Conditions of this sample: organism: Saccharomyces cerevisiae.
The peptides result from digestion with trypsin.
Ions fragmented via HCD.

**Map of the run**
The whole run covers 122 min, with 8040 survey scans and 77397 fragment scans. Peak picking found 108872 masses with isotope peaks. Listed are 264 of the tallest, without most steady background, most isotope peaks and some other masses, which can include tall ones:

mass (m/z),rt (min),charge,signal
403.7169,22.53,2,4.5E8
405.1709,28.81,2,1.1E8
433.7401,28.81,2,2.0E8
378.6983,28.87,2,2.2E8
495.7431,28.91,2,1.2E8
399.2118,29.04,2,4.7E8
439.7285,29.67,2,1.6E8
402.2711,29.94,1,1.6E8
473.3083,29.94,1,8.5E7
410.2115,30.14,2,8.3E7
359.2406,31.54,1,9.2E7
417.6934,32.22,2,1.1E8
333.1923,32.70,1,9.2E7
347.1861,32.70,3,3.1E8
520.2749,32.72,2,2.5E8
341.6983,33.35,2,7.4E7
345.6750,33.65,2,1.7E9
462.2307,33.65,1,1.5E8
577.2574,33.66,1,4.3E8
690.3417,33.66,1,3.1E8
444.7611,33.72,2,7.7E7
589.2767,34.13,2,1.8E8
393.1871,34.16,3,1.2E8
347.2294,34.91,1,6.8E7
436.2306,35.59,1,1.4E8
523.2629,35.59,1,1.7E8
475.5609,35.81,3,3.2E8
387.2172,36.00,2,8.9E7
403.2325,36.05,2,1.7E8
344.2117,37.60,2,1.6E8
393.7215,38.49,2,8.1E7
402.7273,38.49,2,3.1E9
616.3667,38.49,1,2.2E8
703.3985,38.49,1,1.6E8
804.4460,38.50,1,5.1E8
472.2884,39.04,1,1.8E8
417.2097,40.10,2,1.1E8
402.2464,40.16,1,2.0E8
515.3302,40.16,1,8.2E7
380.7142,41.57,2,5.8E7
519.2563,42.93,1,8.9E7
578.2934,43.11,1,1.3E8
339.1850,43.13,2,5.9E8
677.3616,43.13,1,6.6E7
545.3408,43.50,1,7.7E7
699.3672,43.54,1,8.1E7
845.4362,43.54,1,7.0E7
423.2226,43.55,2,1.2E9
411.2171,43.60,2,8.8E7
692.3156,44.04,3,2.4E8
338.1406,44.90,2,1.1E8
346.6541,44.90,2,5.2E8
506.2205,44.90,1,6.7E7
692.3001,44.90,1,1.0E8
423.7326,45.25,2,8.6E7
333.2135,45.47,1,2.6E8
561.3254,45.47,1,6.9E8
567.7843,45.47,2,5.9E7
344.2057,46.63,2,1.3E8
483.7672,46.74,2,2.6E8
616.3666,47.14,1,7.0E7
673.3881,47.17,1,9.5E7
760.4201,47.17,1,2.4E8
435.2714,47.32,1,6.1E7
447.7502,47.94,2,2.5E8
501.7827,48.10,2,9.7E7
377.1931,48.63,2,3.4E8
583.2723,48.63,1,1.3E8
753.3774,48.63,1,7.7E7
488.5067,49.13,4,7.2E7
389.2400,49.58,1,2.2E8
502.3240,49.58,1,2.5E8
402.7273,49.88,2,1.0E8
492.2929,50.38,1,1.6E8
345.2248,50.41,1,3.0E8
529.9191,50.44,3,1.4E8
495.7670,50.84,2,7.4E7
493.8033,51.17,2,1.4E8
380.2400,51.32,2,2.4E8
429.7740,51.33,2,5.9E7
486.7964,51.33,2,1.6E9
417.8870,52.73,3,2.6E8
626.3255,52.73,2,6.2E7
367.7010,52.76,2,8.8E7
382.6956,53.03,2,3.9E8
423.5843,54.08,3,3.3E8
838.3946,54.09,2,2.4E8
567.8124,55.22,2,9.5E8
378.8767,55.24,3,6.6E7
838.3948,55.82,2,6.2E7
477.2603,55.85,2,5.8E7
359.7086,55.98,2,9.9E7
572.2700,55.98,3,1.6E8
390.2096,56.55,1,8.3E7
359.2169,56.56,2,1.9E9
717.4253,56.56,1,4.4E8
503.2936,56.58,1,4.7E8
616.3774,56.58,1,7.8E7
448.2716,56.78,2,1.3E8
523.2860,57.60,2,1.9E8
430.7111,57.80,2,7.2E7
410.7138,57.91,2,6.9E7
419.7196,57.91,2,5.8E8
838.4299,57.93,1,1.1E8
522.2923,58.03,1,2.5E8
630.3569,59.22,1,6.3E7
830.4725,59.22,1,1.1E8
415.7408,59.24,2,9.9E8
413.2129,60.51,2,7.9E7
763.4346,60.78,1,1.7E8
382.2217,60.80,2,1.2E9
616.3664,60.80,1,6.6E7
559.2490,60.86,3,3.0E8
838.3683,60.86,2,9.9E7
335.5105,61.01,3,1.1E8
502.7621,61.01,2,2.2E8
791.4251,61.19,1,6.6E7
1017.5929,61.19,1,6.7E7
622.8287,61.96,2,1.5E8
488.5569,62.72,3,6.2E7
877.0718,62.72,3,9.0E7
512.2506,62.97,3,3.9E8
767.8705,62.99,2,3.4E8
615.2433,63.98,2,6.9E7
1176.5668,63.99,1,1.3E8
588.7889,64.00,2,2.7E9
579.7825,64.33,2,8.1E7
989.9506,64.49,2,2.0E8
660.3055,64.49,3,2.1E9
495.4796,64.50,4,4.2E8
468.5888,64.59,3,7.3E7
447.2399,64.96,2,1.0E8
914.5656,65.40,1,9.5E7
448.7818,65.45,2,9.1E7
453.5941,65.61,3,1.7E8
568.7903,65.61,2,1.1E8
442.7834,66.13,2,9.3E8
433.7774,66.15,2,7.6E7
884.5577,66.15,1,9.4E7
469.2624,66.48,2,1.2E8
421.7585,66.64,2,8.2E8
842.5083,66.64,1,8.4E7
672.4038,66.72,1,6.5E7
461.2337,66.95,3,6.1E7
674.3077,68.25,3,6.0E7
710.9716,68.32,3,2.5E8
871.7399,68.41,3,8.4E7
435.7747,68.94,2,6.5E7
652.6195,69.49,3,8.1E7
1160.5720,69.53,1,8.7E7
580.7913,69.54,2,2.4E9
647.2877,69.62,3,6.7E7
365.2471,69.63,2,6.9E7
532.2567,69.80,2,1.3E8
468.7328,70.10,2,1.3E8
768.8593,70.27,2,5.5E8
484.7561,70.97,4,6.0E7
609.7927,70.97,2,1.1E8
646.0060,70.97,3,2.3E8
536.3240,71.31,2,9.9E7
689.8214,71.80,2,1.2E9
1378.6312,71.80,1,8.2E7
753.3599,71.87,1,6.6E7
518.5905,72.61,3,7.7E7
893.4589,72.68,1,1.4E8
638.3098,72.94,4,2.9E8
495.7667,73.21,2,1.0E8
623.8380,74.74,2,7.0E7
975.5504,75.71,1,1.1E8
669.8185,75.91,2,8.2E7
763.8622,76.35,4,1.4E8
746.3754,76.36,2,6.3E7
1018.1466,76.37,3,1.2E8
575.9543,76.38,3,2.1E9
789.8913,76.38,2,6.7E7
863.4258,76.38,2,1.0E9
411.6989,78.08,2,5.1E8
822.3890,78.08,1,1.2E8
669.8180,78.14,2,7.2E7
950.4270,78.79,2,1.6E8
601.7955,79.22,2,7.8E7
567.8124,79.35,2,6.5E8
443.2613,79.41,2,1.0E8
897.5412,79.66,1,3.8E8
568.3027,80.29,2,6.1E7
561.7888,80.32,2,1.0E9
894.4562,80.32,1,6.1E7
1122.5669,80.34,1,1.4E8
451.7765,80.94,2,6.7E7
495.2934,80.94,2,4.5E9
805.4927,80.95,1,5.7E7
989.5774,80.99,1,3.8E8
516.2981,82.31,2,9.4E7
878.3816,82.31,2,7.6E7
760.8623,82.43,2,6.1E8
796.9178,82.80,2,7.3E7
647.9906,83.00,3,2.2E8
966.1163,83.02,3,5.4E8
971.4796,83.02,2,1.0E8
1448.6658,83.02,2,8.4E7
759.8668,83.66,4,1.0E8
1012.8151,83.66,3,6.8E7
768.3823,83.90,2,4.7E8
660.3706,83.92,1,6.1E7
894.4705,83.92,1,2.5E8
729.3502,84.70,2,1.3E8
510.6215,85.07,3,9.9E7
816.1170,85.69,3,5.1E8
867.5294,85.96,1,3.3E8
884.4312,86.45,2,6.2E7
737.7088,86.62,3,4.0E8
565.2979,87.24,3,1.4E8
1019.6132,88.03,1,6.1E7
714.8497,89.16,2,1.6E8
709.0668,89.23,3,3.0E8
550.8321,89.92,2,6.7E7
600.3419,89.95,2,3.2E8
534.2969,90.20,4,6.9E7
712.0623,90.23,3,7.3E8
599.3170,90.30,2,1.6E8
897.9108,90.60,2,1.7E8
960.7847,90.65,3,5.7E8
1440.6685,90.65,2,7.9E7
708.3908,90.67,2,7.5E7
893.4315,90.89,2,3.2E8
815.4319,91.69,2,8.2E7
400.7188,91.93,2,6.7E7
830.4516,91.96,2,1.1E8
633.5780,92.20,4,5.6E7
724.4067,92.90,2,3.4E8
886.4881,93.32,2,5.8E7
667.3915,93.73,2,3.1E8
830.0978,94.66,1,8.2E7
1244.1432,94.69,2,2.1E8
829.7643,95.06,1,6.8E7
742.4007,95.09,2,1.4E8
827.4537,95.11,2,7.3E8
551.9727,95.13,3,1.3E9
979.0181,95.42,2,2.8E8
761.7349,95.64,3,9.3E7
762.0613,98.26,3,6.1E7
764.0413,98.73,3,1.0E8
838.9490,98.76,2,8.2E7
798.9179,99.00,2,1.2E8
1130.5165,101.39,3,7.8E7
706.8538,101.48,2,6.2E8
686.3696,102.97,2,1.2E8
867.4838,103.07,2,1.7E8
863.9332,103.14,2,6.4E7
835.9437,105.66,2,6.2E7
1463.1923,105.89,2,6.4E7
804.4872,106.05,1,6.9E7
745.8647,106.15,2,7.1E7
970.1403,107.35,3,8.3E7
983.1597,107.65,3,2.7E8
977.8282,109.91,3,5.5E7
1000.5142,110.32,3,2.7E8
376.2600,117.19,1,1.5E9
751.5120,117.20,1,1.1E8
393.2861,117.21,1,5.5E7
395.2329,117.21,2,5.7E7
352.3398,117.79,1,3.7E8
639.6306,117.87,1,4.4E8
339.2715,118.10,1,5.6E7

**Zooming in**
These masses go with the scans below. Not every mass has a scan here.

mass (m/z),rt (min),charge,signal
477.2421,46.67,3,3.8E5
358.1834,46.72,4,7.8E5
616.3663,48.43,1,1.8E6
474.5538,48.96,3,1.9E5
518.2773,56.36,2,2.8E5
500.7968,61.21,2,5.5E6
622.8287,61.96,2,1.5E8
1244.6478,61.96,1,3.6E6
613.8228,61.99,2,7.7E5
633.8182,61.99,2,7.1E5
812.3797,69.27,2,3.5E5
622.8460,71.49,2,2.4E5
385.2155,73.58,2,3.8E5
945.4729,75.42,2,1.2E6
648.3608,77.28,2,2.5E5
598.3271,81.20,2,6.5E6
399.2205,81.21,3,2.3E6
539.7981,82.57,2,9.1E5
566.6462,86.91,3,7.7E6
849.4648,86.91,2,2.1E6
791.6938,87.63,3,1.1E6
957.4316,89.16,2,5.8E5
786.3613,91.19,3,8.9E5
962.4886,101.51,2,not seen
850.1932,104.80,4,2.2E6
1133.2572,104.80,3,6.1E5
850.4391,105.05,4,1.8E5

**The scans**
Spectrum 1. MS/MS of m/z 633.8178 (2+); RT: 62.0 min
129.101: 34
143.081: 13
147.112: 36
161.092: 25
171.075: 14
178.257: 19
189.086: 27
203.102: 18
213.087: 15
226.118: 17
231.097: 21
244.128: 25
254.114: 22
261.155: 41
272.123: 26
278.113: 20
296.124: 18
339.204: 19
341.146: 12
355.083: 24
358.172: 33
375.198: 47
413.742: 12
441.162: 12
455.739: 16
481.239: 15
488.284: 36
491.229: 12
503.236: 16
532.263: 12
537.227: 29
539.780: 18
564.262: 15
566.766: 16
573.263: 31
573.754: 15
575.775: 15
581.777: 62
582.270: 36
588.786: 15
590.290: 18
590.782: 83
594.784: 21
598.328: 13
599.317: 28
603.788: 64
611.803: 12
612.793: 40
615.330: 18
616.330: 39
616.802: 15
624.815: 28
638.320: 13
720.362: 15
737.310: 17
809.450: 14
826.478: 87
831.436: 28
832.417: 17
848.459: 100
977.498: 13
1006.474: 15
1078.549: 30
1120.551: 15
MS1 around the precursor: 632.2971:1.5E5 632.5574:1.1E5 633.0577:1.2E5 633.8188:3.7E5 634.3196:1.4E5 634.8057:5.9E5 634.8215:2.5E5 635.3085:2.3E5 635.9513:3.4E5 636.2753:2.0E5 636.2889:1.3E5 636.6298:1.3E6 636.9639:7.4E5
Fragment matches: [(129.101, "y1-H2O"), (147.112, "y1"), (161.092, "a2"), (171.075, "b2-H2O"), (189.086, "b2"), (244.128, "y2-NH3"), (261.155, "y2"), (272.123, "b3-H2O"), (339.204, "int(PIQ)"), (358.172, "y3-NH3"), (375.198, "y3"), (413.742, "y7++"), (441.162, "b4"), (488.284, "y4"), (539.780, "y9++"), (599.317, "y5-NH3"), (616.330, "y5"), (624.815, "parent-H2O++"), (809.450, "y7-NH3"), (826.478, "y7"), (977.498, "y8"), (1006.474, "b9"), (1078.549, "y9")]
Leading candidate: STTEPIQLNNK with a sodium ion in place of a proton (+21.982 Da) (unlocalised)
Est. probability: 0.90
Alternatives: -

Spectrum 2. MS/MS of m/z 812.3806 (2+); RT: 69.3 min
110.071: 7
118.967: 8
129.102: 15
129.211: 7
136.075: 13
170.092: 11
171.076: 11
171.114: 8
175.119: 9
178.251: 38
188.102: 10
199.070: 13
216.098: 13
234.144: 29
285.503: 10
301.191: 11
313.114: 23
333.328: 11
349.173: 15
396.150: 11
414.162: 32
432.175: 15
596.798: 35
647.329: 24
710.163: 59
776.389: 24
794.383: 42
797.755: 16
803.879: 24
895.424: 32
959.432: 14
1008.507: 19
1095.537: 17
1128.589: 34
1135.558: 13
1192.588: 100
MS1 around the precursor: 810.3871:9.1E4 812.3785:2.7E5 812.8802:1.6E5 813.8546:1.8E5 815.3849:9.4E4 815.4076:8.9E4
Fragment matches: [(129.102, "y1-H2O"), (188.102, "int(NT-CO)"), (199.070, "b2-H2O"), (216.098, "int(NT)"), (234.144, "y2"), (313.114, "b3-H2O"), (349.173, "y3"), (414.162, "b4-H2O"), (432.175, "b4"), (596.798, "y11++"), (647.329, "y6"), (794.383, "y7"), (803.879, "parent-NH3++"), (895.424, "y8"), (959.432, "b9-H2O"), (1008.507, "y9"), (1095.537, "y10"), (1128.589, "y11-CH4SO"), (1192.588, "y11")]
Leading candidate: ESNTPSLTM[Oxidation]NALDSK
Est. probability: 0.99
Alternatives: -

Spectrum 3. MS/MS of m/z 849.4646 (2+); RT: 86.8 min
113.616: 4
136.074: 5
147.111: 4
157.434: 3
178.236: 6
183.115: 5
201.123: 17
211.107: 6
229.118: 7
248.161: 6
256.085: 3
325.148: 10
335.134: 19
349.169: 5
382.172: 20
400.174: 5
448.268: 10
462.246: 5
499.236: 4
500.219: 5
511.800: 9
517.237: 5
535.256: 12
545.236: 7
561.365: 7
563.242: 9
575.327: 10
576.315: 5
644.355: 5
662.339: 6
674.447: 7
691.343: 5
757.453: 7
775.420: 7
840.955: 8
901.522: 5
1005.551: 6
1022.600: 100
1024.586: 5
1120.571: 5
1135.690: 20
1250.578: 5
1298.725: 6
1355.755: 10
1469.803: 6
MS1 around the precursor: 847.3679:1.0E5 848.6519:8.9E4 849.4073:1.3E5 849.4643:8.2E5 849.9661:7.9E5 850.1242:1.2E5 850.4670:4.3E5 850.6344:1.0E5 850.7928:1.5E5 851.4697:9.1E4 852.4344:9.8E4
Fragment matches: [(136.074, "Y immonium"), (147.111, "y1"), (201.123, "a2"), (211.107, "b2-H2O"), (229.118, "b2"), (248.161, "y2"), (325.148, "b3-H2O"), (335.134, "int(NGY)"), (382.172, "b4-H2O"), (462.246, "int(IPNH)"), (511.800, "y9++"), (545.236, "b5-H2O"), (561.365, "y5"), (563.242, "b5"), (575.327, "int(PNHLI)"), (674.447, "y6"), (840.955, "parent-NH3++"), (1022.600, "y9"), (1135.690, "y10"), (1298.725, "y11"), (1355.755, "y12"), (1469.803, "y13")]
Leading candidate: EVNGYIPNHLISLTK
Est. probability: 0.99
Alternatives: -

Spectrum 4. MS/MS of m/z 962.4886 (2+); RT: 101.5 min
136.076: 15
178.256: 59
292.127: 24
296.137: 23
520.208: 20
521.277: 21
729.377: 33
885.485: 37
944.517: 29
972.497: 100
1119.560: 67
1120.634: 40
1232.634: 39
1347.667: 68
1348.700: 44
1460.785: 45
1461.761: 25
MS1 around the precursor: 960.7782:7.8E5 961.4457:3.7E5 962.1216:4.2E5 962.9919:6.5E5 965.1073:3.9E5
Fragment matches: [(136.076, "Y immonium"), (292.127, "int(YQ)"), (521.277, "y5"), (729.377, "y7"), (885.485, "y9"), (972.497, "y10"), (1119.560, "y11"), (1232.634, "y12"), (1347.667, "y13"), (1460.785, "y14")]
Leading candidate: ATYQLDLFSGVAHGFAAR
Est. probability: 0.90
Alternatives: -

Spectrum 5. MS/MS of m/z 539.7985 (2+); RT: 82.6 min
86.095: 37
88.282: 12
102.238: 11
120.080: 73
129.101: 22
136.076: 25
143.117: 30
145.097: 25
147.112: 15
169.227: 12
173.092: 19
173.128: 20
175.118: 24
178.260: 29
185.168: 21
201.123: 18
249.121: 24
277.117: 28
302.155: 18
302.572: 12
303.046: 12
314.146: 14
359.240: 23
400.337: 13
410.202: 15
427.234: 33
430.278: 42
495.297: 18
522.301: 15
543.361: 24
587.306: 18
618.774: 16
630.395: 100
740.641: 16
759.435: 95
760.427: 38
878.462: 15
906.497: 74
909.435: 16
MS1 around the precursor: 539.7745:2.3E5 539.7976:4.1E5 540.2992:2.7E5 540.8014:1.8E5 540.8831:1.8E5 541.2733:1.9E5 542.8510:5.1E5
Fragment matches: [(86.095, "L/I immonium"), (120.080, "F immonium"), (145.097, "a2"), (173.092, "b2"), (173.128, "int(SL-CO)"), (175.118, "y1"), (201.123, "int(SL)"), (249.121, "int(TF)"), (277.117, "int(FE)"), (359.240, "y3"), (430.278, "y4"), (543.361, "y5"), (630.395, "y6"), (759.435, "y7"), (906.497, "y8")]
Leading candidate: ATFESLAIAR
Est. probability: 0.99
Alternatives: -

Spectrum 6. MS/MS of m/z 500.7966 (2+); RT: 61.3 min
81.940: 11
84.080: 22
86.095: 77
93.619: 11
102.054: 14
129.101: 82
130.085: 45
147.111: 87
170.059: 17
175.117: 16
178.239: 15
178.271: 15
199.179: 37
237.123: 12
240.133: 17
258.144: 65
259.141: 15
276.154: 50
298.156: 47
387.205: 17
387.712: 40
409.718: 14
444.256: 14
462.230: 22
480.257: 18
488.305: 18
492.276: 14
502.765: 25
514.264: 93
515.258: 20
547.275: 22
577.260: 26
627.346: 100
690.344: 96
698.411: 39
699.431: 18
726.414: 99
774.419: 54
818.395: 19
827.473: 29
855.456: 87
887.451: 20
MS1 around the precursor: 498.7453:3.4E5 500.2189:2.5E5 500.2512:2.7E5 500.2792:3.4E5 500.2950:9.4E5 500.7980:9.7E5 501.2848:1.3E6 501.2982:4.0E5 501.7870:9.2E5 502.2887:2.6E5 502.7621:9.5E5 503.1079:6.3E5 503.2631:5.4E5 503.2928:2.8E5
Fragment matches: -
Leading candidate: unknown

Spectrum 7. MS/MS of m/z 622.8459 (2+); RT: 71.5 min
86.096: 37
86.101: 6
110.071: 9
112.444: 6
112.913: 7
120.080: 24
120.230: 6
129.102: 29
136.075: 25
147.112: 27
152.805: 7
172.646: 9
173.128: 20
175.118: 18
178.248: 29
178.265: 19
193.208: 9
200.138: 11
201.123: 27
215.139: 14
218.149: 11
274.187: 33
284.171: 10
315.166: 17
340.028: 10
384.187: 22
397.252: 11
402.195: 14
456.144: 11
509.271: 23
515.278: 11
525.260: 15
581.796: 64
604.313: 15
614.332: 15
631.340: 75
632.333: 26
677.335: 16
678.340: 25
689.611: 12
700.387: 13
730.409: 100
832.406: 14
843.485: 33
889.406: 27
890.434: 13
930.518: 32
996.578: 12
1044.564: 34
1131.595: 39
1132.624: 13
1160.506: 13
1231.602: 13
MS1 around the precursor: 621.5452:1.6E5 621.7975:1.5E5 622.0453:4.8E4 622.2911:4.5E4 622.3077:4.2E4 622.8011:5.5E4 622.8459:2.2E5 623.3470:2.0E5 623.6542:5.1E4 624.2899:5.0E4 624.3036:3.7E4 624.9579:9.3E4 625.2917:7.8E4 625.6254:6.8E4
Fragment matches: [(86.096, "L/I immonium"), (129.102, "y1-H2O"), (147.112, "y1"), (173.128, "a2"), (200.138, "y2-H2O"), (201.123, "b2"), (218.149, "y2"), (315.166, "b3"), (384.187, "b4-H2O"), (402.195, "b4"), (515.278, "b5"), (614.332, "parent-NH3++"), (631.340, "y6"), (730.409, "y7"), (843.485, "y8"), (930.518, "y9"), (1044.564, "y10"), (1131.595, "y11")]
Leading candidate: ISNSLVGDQLAK
Est. probability: 0.99
Alternatives: -

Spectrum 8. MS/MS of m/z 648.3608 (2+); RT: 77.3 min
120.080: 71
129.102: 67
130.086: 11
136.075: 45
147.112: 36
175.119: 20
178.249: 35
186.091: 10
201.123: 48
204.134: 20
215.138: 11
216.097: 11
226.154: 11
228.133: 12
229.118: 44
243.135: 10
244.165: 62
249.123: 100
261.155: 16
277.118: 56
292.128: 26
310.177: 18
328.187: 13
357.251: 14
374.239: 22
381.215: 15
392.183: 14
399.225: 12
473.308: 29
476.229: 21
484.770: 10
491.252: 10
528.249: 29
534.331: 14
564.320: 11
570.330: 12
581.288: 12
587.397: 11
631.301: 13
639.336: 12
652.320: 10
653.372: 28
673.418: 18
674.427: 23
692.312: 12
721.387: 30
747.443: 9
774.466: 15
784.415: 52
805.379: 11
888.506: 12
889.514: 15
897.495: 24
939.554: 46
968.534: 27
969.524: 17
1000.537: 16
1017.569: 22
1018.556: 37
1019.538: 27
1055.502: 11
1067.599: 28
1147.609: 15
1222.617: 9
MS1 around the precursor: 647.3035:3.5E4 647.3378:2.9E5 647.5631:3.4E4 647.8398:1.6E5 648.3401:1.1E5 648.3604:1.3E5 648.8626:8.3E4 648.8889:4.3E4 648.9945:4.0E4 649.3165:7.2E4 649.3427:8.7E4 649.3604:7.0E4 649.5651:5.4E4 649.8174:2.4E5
Fragment matches: [(129.102, "y1-H2O"), (130.086, "y1-NH3"), (147.112, "y1"), (201.123, "a2"), (204.134, "y2"), (229.118, "b2"), (310.177, "b3-H2O"), (328.187, "b3"), (381.215, "b4-H2O"), (399.225, "b4"), (484.770, "y10++"), (653.372, "y7"), (784.415, "y8"), (897.495, "y9"), (968.534, "y10"), (1067.599, "y11")]
Leading candidate: EVVALMGAHALGK
Est. probability: 0.99
Alternatives: -

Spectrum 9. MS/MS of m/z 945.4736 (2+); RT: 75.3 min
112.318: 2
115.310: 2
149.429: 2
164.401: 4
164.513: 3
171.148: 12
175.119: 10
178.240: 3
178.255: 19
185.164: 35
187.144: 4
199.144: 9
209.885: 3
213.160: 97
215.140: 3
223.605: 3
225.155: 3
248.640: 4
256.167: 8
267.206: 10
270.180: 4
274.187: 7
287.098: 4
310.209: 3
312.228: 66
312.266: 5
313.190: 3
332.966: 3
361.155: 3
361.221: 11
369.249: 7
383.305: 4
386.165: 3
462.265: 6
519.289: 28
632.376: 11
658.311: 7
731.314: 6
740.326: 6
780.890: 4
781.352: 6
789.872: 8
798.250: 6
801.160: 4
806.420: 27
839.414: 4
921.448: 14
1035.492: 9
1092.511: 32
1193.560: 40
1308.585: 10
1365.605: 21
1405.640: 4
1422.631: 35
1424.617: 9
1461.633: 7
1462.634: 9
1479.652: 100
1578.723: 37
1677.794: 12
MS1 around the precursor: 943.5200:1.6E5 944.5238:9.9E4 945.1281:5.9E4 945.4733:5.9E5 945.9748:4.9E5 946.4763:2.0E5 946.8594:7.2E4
Fragment matches: [(171.148, "int(VV-CO)"), (175.119, "y1"), (185.164, "a2"), (199.144, "int(VV)"), (213.160, "b2"), (256.167, "int(VVG)"), (274.187, "y2"), (287.098, "int(GND)"), (312.228, "b3"), (313.190, "int(VVGG)"), (361.221, "y3"), (369.249, "int(IVVG)"), (462.265, "y4"), (519.289, "y5"), (632.376, "y6"), (740.326, "y15++"), (781.352, "y16-NH3++"), (789.872, "y16++"), (806.420, "y7"), (921.448, "y8"), (1035.492, "y9"), (1092.511, "y10"), (1193.560, "y11"), (1308.585, "y12"), (1365.605, "y13"), (1422.631, "y14"), (1461.633, "y15-H2O"), (1462.634, "y15-NH3"), (1479.652, "y15"), (1578.723, "y16"), (1677.794, "y17")]
Leading candidate: VIVVGGGDTGNDC[+71.0371]LGTSVR
Est. probability: 0.90
Alternatives: -

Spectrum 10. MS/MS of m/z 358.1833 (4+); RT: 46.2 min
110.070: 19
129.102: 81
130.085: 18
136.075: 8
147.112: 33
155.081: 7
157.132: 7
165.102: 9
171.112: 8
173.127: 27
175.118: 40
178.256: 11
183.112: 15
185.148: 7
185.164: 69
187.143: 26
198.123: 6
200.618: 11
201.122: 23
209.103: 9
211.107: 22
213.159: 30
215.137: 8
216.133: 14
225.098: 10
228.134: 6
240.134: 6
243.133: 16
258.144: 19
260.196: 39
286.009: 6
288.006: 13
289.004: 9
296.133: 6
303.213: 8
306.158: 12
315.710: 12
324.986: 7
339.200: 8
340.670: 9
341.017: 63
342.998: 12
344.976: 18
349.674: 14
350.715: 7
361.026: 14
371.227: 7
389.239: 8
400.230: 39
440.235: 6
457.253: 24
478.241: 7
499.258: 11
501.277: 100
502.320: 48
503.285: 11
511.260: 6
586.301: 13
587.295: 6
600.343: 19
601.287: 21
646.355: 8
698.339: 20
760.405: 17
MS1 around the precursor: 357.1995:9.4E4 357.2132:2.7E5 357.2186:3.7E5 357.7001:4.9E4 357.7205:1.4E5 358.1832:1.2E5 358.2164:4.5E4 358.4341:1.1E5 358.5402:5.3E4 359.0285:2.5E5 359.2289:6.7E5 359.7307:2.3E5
Fragment matches: [(110.070, "H immonium"), (175.118, "y1"), (209.103, "b2"), (296.133, "b3"), (306.158, "y2"), (340.670, "y6-H2O++"), (349.674, "y6++"), (478.241, "b5-H2O"), (601.287, "y5"), (698.339, "y6")]
Leading candidate: AHSISHVPGTHMR
Est. probability: 0.90
Alternatives: -

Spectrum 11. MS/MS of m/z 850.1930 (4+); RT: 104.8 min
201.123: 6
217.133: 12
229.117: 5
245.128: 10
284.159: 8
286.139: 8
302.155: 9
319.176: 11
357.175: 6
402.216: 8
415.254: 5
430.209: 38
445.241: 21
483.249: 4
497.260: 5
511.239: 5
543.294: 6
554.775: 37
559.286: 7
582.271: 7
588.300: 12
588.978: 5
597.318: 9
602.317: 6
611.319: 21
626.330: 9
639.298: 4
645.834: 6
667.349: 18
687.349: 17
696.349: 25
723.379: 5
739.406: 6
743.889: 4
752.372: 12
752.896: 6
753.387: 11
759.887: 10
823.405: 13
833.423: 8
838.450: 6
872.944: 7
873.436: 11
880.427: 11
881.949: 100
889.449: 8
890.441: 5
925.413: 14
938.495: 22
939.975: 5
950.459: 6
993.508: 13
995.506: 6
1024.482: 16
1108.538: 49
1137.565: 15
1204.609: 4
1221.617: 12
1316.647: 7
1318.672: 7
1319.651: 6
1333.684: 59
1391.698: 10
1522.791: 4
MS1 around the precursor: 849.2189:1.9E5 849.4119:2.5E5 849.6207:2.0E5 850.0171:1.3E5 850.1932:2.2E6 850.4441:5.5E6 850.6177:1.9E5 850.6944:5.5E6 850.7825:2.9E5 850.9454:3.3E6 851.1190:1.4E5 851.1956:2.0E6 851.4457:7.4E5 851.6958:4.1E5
Fragment matches: [(201.123, "int(IS)"), (217.133, "int(PF-CO)"), (229.117, "int(LD)"), (245.128, "int(PF)"), (286.139, "int(GLD)"), (357.175, "int(AGLD)"), (415.254, "int(ISTL)"), (430.209, "int(PFGQ)"), (445.241, "y4"), (497.260, "b11++"), (554.775, "b12++"), (559.286, "y5"), (582.271, "b6"), (588.300, "y16+++"), (602.317, "b13-H2O++"), (611.319, "b13++"), (626.330, "int(PFGQPV)"), (645.834, "b14-H2O++"), (667.349, "y12++"), (696.349, "y6"), (752.372, "b8"), (752.896, "b16-H2O++"), (753.387, "b16-NH3++"), (759.887, "y14++"), (823.405, "b9"), (833.423, "y15++"), (872.944, "y16-H2O++"), (873.436, "y16-NH3++"), (880.427, "b10"), (881.949, "y16++"), (925.413, "y8"), (938.495, "y17++"), (993.508, "b11"), (1024.482, "y9"), (1108.538, "b12"), (1137.565, "y10"), (1204.609, "b13-NH3"), (1221.617, "b13"), (1316.647, "y12-NH3"), (1333.684, "y12"), (1391.698, "b15-H2O"), (1522.791, "b16")]
Leading candidate: SASQHAGLAGLDISTLLPFGQPVIVNDHNPNSK
Est. probability: 0.99
Alternatives: -

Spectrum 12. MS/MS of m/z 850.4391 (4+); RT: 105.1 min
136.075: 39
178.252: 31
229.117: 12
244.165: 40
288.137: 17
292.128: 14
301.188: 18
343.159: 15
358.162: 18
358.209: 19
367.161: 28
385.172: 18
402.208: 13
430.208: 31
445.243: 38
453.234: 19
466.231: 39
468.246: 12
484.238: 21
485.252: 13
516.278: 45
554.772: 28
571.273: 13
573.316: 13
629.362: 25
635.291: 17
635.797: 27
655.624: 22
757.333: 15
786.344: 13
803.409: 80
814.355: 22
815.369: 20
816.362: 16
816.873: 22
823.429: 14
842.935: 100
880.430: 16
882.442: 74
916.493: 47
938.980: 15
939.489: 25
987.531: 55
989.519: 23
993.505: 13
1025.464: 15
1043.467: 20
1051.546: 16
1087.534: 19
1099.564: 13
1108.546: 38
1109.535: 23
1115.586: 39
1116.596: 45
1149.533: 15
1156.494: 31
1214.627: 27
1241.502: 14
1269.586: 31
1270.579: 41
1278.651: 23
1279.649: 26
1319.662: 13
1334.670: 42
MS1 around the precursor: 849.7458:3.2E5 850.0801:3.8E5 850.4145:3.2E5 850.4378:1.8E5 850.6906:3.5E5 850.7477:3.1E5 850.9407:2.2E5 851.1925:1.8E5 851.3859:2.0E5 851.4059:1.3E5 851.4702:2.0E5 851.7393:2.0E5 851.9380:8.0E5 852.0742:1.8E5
Relative to scan 11, the neutral mass is about 0.98 Da heavier. Recurring here: that scan's b10, b11, b12, b12++ and y4. Shifted by that mass, divided by the ion's charge: that scan's y9 to 1025.464, y12 to 1334.670, y16++ to 882.442, y17++ to 938.980.
Fragment matches: [(445.243, "y4"), (554.772, "b12++"), (880.430, "b10"), (882.442, "y16++"), (938.980, "y17++"), (939.489, "y17++ M+1"), (993.505, "b11"), (1025.464, "y9"), (1108.546, "b12"), (1279.649, "y24-H2O++"), (1334.670, "y12")]
Leading candidate: SASQHAGLAGLDISTLLPFGQPVIVNDHN[Deamidated]PNSK
Est. probability: 0.50
Alternatives: SASQHAGLAGLDISTLLPFGQPVIVN[Deamidated]DHNPNSK 0.30

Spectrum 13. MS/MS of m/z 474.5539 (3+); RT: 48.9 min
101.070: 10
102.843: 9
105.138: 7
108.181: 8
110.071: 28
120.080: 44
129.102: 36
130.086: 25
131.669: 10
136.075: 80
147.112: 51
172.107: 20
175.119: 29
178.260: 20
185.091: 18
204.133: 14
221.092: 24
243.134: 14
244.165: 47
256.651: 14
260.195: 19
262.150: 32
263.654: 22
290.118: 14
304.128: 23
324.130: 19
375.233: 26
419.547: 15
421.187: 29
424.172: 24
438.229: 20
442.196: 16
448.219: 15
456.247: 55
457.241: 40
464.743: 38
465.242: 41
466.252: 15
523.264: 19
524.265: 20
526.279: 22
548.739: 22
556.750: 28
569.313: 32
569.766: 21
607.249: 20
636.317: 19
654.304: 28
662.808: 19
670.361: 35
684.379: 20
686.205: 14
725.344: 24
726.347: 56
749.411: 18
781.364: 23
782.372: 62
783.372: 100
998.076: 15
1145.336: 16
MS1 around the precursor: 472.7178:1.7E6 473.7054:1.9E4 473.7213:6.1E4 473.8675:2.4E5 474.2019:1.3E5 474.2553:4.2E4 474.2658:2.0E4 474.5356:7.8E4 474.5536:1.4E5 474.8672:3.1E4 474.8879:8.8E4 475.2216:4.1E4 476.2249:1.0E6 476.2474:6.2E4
Fragment matches: [(110.071, "H immonium"), (129.102, "y1-H2O"), (130.086, "y1-NH3"), (147.112, "y1"), (185.091, "a2"), (260.195, "y2"), (263.654, "y4++"), (304.128, "b6++"), (421.187, "b4"), (569.766, "y10++"), (607.249, "b6"), (662.808, "y12++"), (684.379, "y6")]
Leading candidate: PDAHADMGTHEIK
Est. probability: 0.99
Alternatives: -

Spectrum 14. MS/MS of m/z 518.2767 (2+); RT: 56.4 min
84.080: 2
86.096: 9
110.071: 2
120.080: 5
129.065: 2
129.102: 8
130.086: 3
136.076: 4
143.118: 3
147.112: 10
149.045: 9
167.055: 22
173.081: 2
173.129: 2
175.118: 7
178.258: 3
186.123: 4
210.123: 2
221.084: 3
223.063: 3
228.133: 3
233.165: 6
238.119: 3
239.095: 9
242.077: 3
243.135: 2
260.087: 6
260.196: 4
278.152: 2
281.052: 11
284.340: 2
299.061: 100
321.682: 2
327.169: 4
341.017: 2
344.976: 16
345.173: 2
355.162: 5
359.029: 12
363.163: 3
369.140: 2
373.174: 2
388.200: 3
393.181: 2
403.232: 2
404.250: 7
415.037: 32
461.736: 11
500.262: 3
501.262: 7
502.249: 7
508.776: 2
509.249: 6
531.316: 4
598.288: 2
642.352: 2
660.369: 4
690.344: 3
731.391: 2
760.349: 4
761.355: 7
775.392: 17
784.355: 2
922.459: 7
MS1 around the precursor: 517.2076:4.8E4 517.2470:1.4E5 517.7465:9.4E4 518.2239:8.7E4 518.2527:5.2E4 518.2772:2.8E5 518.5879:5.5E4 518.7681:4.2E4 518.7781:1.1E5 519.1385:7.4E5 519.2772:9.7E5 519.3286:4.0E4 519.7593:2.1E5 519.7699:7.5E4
Fragment matches: [(84.080, "K-NH3 immonium"), (86.096, "L/I immonium"), (120.080, "F immonium"), (175.118, "y1"), (233.165, "a2"), (321.682, "y5-H2O++"), (388.200, "y6++"), (403.232, "y3"), (461.736, "y7++"), (531.316, "y4"), (642.352, "y5-H2O"), (660.369, "y5"), (775.392, "y6"), (922.459, "y7")]
Leading candidate: IFDEKVER
Est. probability: 0.99
Alternatives: -

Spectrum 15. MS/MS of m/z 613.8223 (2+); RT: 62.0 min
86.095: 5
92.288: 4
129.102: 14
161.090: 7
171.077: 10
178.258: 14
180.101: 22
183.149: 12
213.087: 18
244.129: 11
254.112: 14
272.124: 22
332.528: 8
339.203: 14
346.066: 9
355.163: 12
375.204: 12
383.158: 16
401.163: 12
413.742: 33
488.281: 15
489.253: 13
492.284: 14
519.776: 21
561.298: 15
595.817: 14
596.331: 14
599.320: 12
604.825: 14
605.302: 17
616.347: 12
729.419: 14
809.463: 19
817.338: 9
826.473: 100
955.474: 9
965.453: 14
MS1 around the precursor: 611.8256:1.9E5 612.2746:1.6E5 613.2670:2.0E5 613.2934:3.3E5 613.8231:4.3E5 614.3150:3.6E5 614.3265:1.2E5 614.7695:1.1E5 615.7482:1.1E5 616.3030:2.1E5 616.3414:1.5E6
Fragment matches: [(86.095, "L/I immonium"), (129.102, "y1-H2O"), (171.077, "b2"), (244.129, "a3"), (254.112, "b3-H2O"), (272.124, "b3"), (339.203, "int(PIQ)"), (375.204, "y3"), (383.158, "b4-H2O"), (401.163, "b4"), (413.742, "y7++"), (488.281, "y4"), (519.776, "y9-H2O++"), (561.298, "y10-H2O++"), (599.320, "y5-NH3"), (604.825, "parent-H2O++"), (605.302, "parent-NH3++"), (616.347, "y5"), (729.419, "y6"), (809.463, "y7-NH3"), (826.473, "y7")]
Leading candidate: ST[Dehydrated]TEPIQLNNK
Est. probability: 0.40
Alternatives: S[Dehydrated]TTEPIQLNNK 0.35; STT[Dehydrated]EPIQLNNK 0.15

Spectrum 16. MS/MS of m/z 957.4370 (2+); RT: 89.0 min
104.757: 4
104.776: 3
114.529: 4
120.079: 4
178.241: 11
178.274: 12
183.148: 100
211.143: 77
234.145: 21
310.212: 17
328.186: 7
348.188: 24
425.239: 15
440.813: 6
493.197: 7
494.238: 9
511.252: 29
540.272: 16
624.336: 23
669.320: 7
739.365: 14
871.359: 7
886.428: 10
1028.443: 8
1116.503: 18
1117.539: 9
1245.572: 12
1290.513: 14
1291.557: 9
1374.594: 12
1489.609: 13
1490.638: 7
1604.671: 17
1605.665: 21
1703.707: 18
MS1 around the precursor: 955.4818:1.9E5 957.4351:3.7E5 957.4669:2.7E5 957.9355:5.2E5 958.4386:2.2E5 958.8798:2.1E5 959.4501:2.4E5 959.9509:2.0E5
Fragment matches: [(120.079, "F immonium"), (183.148, "a2"), (211.143, "b2"), (234.145, "y2"), (310.212, "b3"), (328.186, "int(IVD)"), (348.188, "y3"), (425.239, "b4"), (511.252, "y4"), (540.272, "b5"), (624.336, "y5"), (669.320, "b6"), (739.365, "y6"), (886.428, "y7"), (1028.443, "b9"), (1116.503, "y9"), (1245.572, "y10"), (1290.513, "b11"), (1374.594, "y11"), (1489.609, "y12"), (1604.671, "y13"), (1605.665, "y13 M+1"), (1703.707, "y14")]
Leading candidate: PIVDDEETEFDIYNSK
Est. probability: 0.99
Alternatives: -

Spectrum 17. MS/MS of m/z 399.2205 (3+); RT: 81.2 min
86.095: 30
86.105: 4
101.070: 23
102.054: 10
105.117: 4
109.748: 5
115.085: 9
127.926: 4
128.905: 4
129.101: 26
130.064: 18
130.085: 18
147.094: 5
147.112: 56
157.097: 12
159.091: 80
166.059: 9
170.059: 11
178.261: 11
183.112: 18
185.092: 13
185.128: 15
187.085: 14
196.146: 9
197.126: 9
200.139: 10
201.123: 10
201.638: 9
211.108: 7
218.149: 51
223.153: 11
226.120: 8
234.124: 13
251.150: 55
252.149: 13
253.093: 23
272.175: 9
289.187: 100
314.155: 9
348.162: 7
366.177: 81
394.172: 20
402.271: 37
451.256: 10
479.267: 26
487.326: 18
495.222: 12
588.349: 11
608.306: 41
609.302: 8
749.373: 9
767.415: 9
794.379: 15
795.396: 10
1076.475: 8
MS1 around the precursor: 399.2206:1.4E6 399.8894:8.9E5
Fragment matches: [(86.095, "L/I immonium"), (102.054, "E immonium"), (129.101, "y1-H2O"), (130.085, "y1-NH3"), (147.112, "y1"), (159.091, "W immonium"), (185.128, "int(IA)"), (200.139, "y2-H2O"), (201.123, "y2-NH3"), (201.638, "y4++"), (218.149, "y2"), (223.153, "a2"), (251.150, "b2"), (253.093, "int(HD)"), (289.187, "y3"), (348.162, "b3-H2O"), (366.177, "b3"), (402.271, "y4"), (479.267, "b4"), (495.222, "int(HDLE)"), (588.349, "y5"), (608.306, "b5"), (794.379, "b6")]
Leading candidate: LHDLEWIAAK
Est. probability: 0.99
Alternatives: -

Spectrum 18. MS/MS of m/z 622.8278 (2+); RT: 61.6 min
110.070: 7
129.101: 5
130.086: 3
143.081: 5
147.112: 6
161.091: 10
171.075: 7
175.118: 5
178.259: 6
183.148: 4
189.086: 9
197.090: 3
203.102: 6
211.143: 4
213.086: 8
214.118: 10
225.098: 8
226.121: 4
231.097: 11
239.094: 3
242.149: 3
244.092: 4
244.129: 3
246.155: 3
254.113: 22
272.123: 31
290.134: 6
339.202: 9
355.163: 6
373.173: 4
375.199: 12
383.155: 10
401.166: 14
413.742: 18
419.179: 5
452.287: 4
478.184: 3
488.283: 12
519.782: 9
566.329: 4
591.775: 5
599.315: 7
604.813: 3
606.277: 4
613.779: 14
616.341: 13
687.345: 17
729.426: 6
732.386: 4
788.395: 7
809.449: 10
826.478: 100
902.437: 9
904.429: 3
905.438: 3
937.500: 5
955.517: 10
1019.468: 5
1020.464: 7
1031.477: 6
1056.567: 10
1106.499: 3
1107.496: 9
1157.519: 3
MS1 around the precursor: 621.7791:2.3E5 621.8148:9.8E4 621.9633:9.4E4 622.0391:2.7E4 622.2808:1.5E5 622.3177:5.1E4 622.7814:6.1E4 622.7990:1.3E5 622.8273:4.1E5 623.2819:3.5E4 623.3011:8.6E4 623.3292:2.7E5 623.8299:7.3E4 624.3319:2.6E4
Against scan 1, this peptide measures about 21.98 Da lighter. Shared peaks include scan 1's b2, y1, y3, y4, y5, y7 and y7++. Shifted by that mass: that scan's b4 to 419.179, y8 to 955.517, y9 to 1056.567.
Fragment matches: [(129.101, "y1-H2O"), (130.086, "y1-NH3"), (147.112, "y1"), (161.091, "a2"), (171.075, "b2-H2O"), (183.148, "int(PI-CO)"), (189.086, "b2"), (203.102, "int(TT)"), (211.143, "int(PI)"), (213.086, "int(TE-H2O)"), (231.097, "int(TE)"), (242.149, "int(IQ)"), (244.129, "y2-NH3"), (272.123, "b3-H2O"), (290.134, "b3"), (339.202, "int(PIQ)"), (375.199, "y3"), (401.166, "b4-H2O"), (413.742, "y7++"), (419.179, "b4"), (452.287, "int(PIQL)"), (488.283, "y4"), (519.782, "y9-H2O++"), (566.329, "int(PIQLN)"), (599.315, "y5-NH3"), (616.341, "y5"), (729.426, "y6"), (809.449, "y7-NH3"), (826.478, "y7"), (955.517, "y8"), (1056.567, "y9")]
Leading candidate: STTEPIQLNNK
Est. probability: 0.99
Alternatives: -

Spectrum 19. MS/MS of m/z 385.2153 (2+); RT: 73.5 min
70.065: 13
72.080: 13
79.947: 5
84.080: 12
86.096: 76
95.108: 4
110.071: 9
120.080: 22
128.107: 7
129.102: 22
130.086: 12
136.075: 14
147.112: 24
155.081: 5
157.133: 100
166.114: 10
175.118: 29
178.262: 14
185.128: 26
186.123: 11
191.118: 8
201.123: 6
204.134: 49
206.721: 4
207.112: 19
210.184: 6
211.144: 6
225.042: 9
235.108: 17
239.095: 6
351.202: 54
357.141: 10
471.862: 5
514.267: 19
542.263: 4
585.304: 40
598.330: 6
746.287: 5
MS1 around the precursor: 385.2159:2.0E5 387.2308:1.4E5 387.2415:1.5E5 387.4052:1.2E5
Fragment matches: [(84.080, "K-NH3 immonium"), (86.096, "L/I immonium"), (120.080, "F immonium"), (129.102, "y1-H2O"), (130.086, "y1-NH3"), (136.075, "Y immonium"), (147.112, "y1"), (157.133, "a2"), (185.128, "b2"), (186.123, "y2-H2O"), (204.134, "y2"), (207.112, "int(AY-CO)"), (235.108, "int(AY)"), (351.202, "y3"), (514.267, "y4"), (585.304, "y5")]
Leading candidate: ALAYFGK
Est. probability: 0.90
Alternatives: -

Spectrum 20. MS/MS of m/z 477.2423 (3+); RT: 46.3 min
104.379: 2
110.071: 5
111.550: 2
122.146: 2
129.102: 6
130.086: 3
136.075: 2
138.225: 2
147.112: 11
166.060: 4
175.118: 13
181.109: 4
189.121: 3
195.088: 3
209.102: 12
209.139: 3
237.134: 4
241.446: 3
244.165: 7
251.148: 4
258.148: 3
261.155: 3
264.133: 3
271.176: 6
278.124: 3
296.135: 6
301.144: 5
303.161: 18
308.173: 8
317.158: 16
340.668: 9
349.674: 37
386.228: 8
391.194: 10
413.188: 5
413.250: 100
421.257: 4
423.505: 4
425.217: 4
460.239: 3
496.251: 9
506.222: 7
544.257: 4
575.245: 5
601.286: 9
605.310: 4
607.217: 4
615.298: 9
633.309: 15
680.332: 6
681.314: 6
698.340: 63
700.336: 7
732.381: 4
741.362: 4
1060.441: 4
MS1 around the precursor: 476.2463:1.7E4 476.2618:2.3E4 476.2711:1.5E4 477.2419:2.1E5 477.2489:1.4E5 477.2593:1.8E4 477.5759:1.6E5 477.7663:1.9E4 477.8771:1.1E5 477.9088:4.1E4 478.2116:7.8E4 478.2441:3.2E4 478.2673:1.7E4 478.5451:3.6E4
The same neutral mass as scan 10, at another charge and at about the same time. Recurring here: scan 10's b2, b3, y1, y5, y6 and y6++.
Fragment matches: [(110.071, "H immonium"), (175.118, "y1"), (181.109, "a2"), (209.102, "b2"), (209.139, "int(HV-CO)"), (237.134, "int(HV)"), (278.124, "b3-H2O"), (296.135, "b3"), (301.144, "y5++"), (317.158, "b6++"), (340.668, "y6-H2O++"), (349.674, "y6++"), (425.217, "int(HSIS)"), (496.251, "b5"), (544.257, "y4"), (601.286, "y5"), (605.310, "a6"), (615.298, "b6-H2O"), (633.309, "b6"), (680.332, "y6-H2O"), (681.314, "y6-NH3"), (698.340, "y6"), (732.381, "b7")]
Leading candidate: AHSISHVPGTHMR
Est. probability: 0.99
Alternatives: -

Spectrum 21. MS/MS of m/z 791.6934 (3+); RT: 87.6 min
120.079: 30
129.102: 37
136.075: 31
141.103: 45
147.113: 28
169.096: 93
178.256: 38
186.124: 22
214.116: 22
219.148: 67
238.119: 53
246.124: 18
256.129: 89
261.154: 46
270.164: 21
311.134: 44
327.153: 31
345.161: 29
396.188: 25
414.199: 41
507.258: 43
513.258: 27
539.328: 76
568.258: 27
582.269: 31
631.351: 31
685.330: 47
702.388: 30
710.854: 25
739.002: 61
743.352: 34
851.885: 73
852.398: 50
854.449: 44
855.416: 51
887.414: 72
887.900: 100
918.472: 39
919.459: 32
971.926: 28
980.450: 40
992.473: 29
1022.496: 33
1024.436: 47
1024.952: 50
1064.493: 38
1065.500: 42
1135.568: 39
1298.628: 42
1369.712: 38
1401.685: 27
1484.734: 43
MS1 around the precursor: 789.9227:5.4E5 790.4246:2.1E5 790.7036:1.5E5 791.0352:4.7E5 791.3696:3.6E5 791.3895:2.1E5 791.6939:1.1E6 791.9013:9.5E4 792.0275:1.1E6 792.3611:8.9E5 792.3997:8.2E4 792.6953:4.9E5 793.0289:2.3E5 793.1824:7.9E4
Fragment matches: [(120.079, "F immonium"), (129.102, "y1-H2O"), (136.075, "Y immonium"), (147.113, "y1"), (238.119, "b3-H2O"), (256.129, "b3"), (261.154, "y2"), (396.188, "b5-H2O"), (414.199, "b5"), (507.258, "y4"), (582.269, "b6-H2O"), (685.330, "y12++"), (739.002, "y20+++"), (851.885, "y15++"), (854.449, "y7"), (887.414, "y16++"), (971.926, "y17-NH3++"), (980.450, "y17++"), (1135.568, "y10"), (1298.628, "y11")]
Leading candidate: GTPASWASMN[Deamidated]AYSGHSFIM[Oxidation]VNK
Est. probability: 0.95
Alternatives: -

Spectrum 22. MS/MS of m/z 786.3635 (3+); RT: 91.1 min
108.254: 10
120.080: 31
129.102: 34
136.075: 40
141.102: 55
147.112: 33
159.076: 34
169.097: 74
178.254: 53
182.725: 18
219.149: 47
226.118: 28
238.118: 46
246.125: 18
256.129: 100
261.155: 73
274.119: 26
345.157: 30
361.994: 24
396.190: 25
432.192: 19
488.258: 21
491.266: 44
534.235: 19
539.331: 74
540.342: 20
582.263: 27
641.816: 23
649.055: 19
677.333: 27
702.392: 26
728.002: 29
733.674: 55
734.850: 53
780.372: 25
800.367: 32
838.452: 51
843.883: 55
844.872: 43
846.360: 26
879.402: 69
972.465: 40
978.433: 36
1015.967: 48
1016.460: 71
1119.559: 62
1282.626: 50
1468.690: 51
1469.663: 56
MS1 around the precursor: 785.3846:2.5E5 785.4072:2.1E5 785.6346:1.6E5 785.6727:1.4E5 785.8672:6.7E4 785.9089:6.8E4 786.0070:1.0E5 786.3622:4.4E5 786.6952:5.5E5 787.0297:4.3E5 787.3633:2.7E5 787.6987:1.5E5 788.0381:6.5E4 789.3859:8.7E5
Against scan 21, the neutral mass is about 15.99 Da lighter. The peaks in common include that scan's b3, y1 and y2. Shifted by that mass, divided by the ion's charge: that scan's y4 to 491.266, y7 to 838.452, y10 to 1119.559, y11 to 1282.626, y12++ to 677.333.
Fragment matches: [(120.080, "F immonium"), (129.102, "y1-H2O"), (136.075, "Y immonium"), (141.102, "int(PA-CO)"), (147.112, "y1"), (159.076, "b2"), (169.097, "int(PA)"), (238.118, "b3-H2O"), (246.125, "int(SW-CO)"), (256.129, "b3"), (261.155, "y2"), (274.119, "int(SW)"), (345.157, "int(ASW)"), (396.190, "b5-H2O"), (488.258, "y8++"), (491.266, "y4"), (582.263, "b6-H2O"), (641.816, "y11++"), (677.333, "y12++"), (733.674, "y20+++"), (734.850, "y13++"), (800.367, "y14++"), (838.452, "y7"), (843.883, "y15++"), (879.402, "y16++"), (1015.967, "y18++"), (1016.460, "y18++ M+1"), (1119.559, "y10"), (1282.626, "y11"), (1468.690, "y13")]
Leading candidate: GTPASWASMN[Deamidated]AYSGHSFIMVNK
Est. probability: 0.99
Alternatives: -

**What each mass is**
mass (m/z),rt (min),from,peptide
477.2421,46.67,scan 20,AHSISHVPGTHMR
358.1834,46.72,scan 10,AHSISHVPGTHMR
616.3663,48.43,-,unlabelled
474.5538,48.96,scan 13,PDAHADMGTHEIK
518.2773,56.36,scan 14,IFDEKVER
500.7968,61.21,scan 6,unlabelled
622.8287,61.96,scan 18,STTEPIQLNNK
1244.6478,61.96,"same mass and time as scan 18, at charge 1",STTEPIQLNNK
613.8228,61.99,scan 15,ST[Dehydrated]TEPIQLNNK (site uncertain)
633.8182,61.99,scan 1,STTEPIQLNNK + a sodium ion in place of a proton (+21.982 Da) (site open)
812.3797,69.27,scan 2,ESNTPSLTM[Oxidation]NALDSK
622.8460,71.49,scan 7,ISNSLVGDQLAK
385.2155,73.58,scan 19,ALAYFGK
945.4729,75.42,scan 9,VIVVGGGDTGNDC[+71.0371]LGTSVR
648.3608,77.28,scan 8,EVVALMGAHALGK
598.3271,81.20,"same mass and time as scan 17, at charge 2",LHDLEWIAAK
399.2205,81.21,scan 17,LHDLEWIAAK
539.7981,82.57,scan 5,ATFESLAIAR
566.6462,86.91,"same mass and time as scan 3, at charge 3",EVNGYIPNHLISLTK
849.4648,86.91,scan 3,EVNGYIPNHLISLTK
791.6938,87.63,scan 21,GTPASWASMN[Deamidated]AYSGHSFIM[Oxidation]VNK
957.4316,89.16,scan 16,PIVDDEETEFDIYNSK
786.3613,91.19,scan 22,GTPASWASMN[Deamidated]AYSGHSFIMVNK
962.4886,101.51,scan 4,ATYQLDLFSGVAHGFAAR
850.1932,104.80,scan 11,SASQHAGLAGLDISTLLPFGQPVIVNDHNPNSK
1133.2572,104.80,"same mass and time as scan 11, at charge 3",SASQHAGLAGLDISTLLPFGQPVIVNDHNPNSK
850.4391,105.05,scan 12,SASQHAGLAGLDISTLLPFGQPVIVNDHN[Deamidated]PNSK (site uncertain)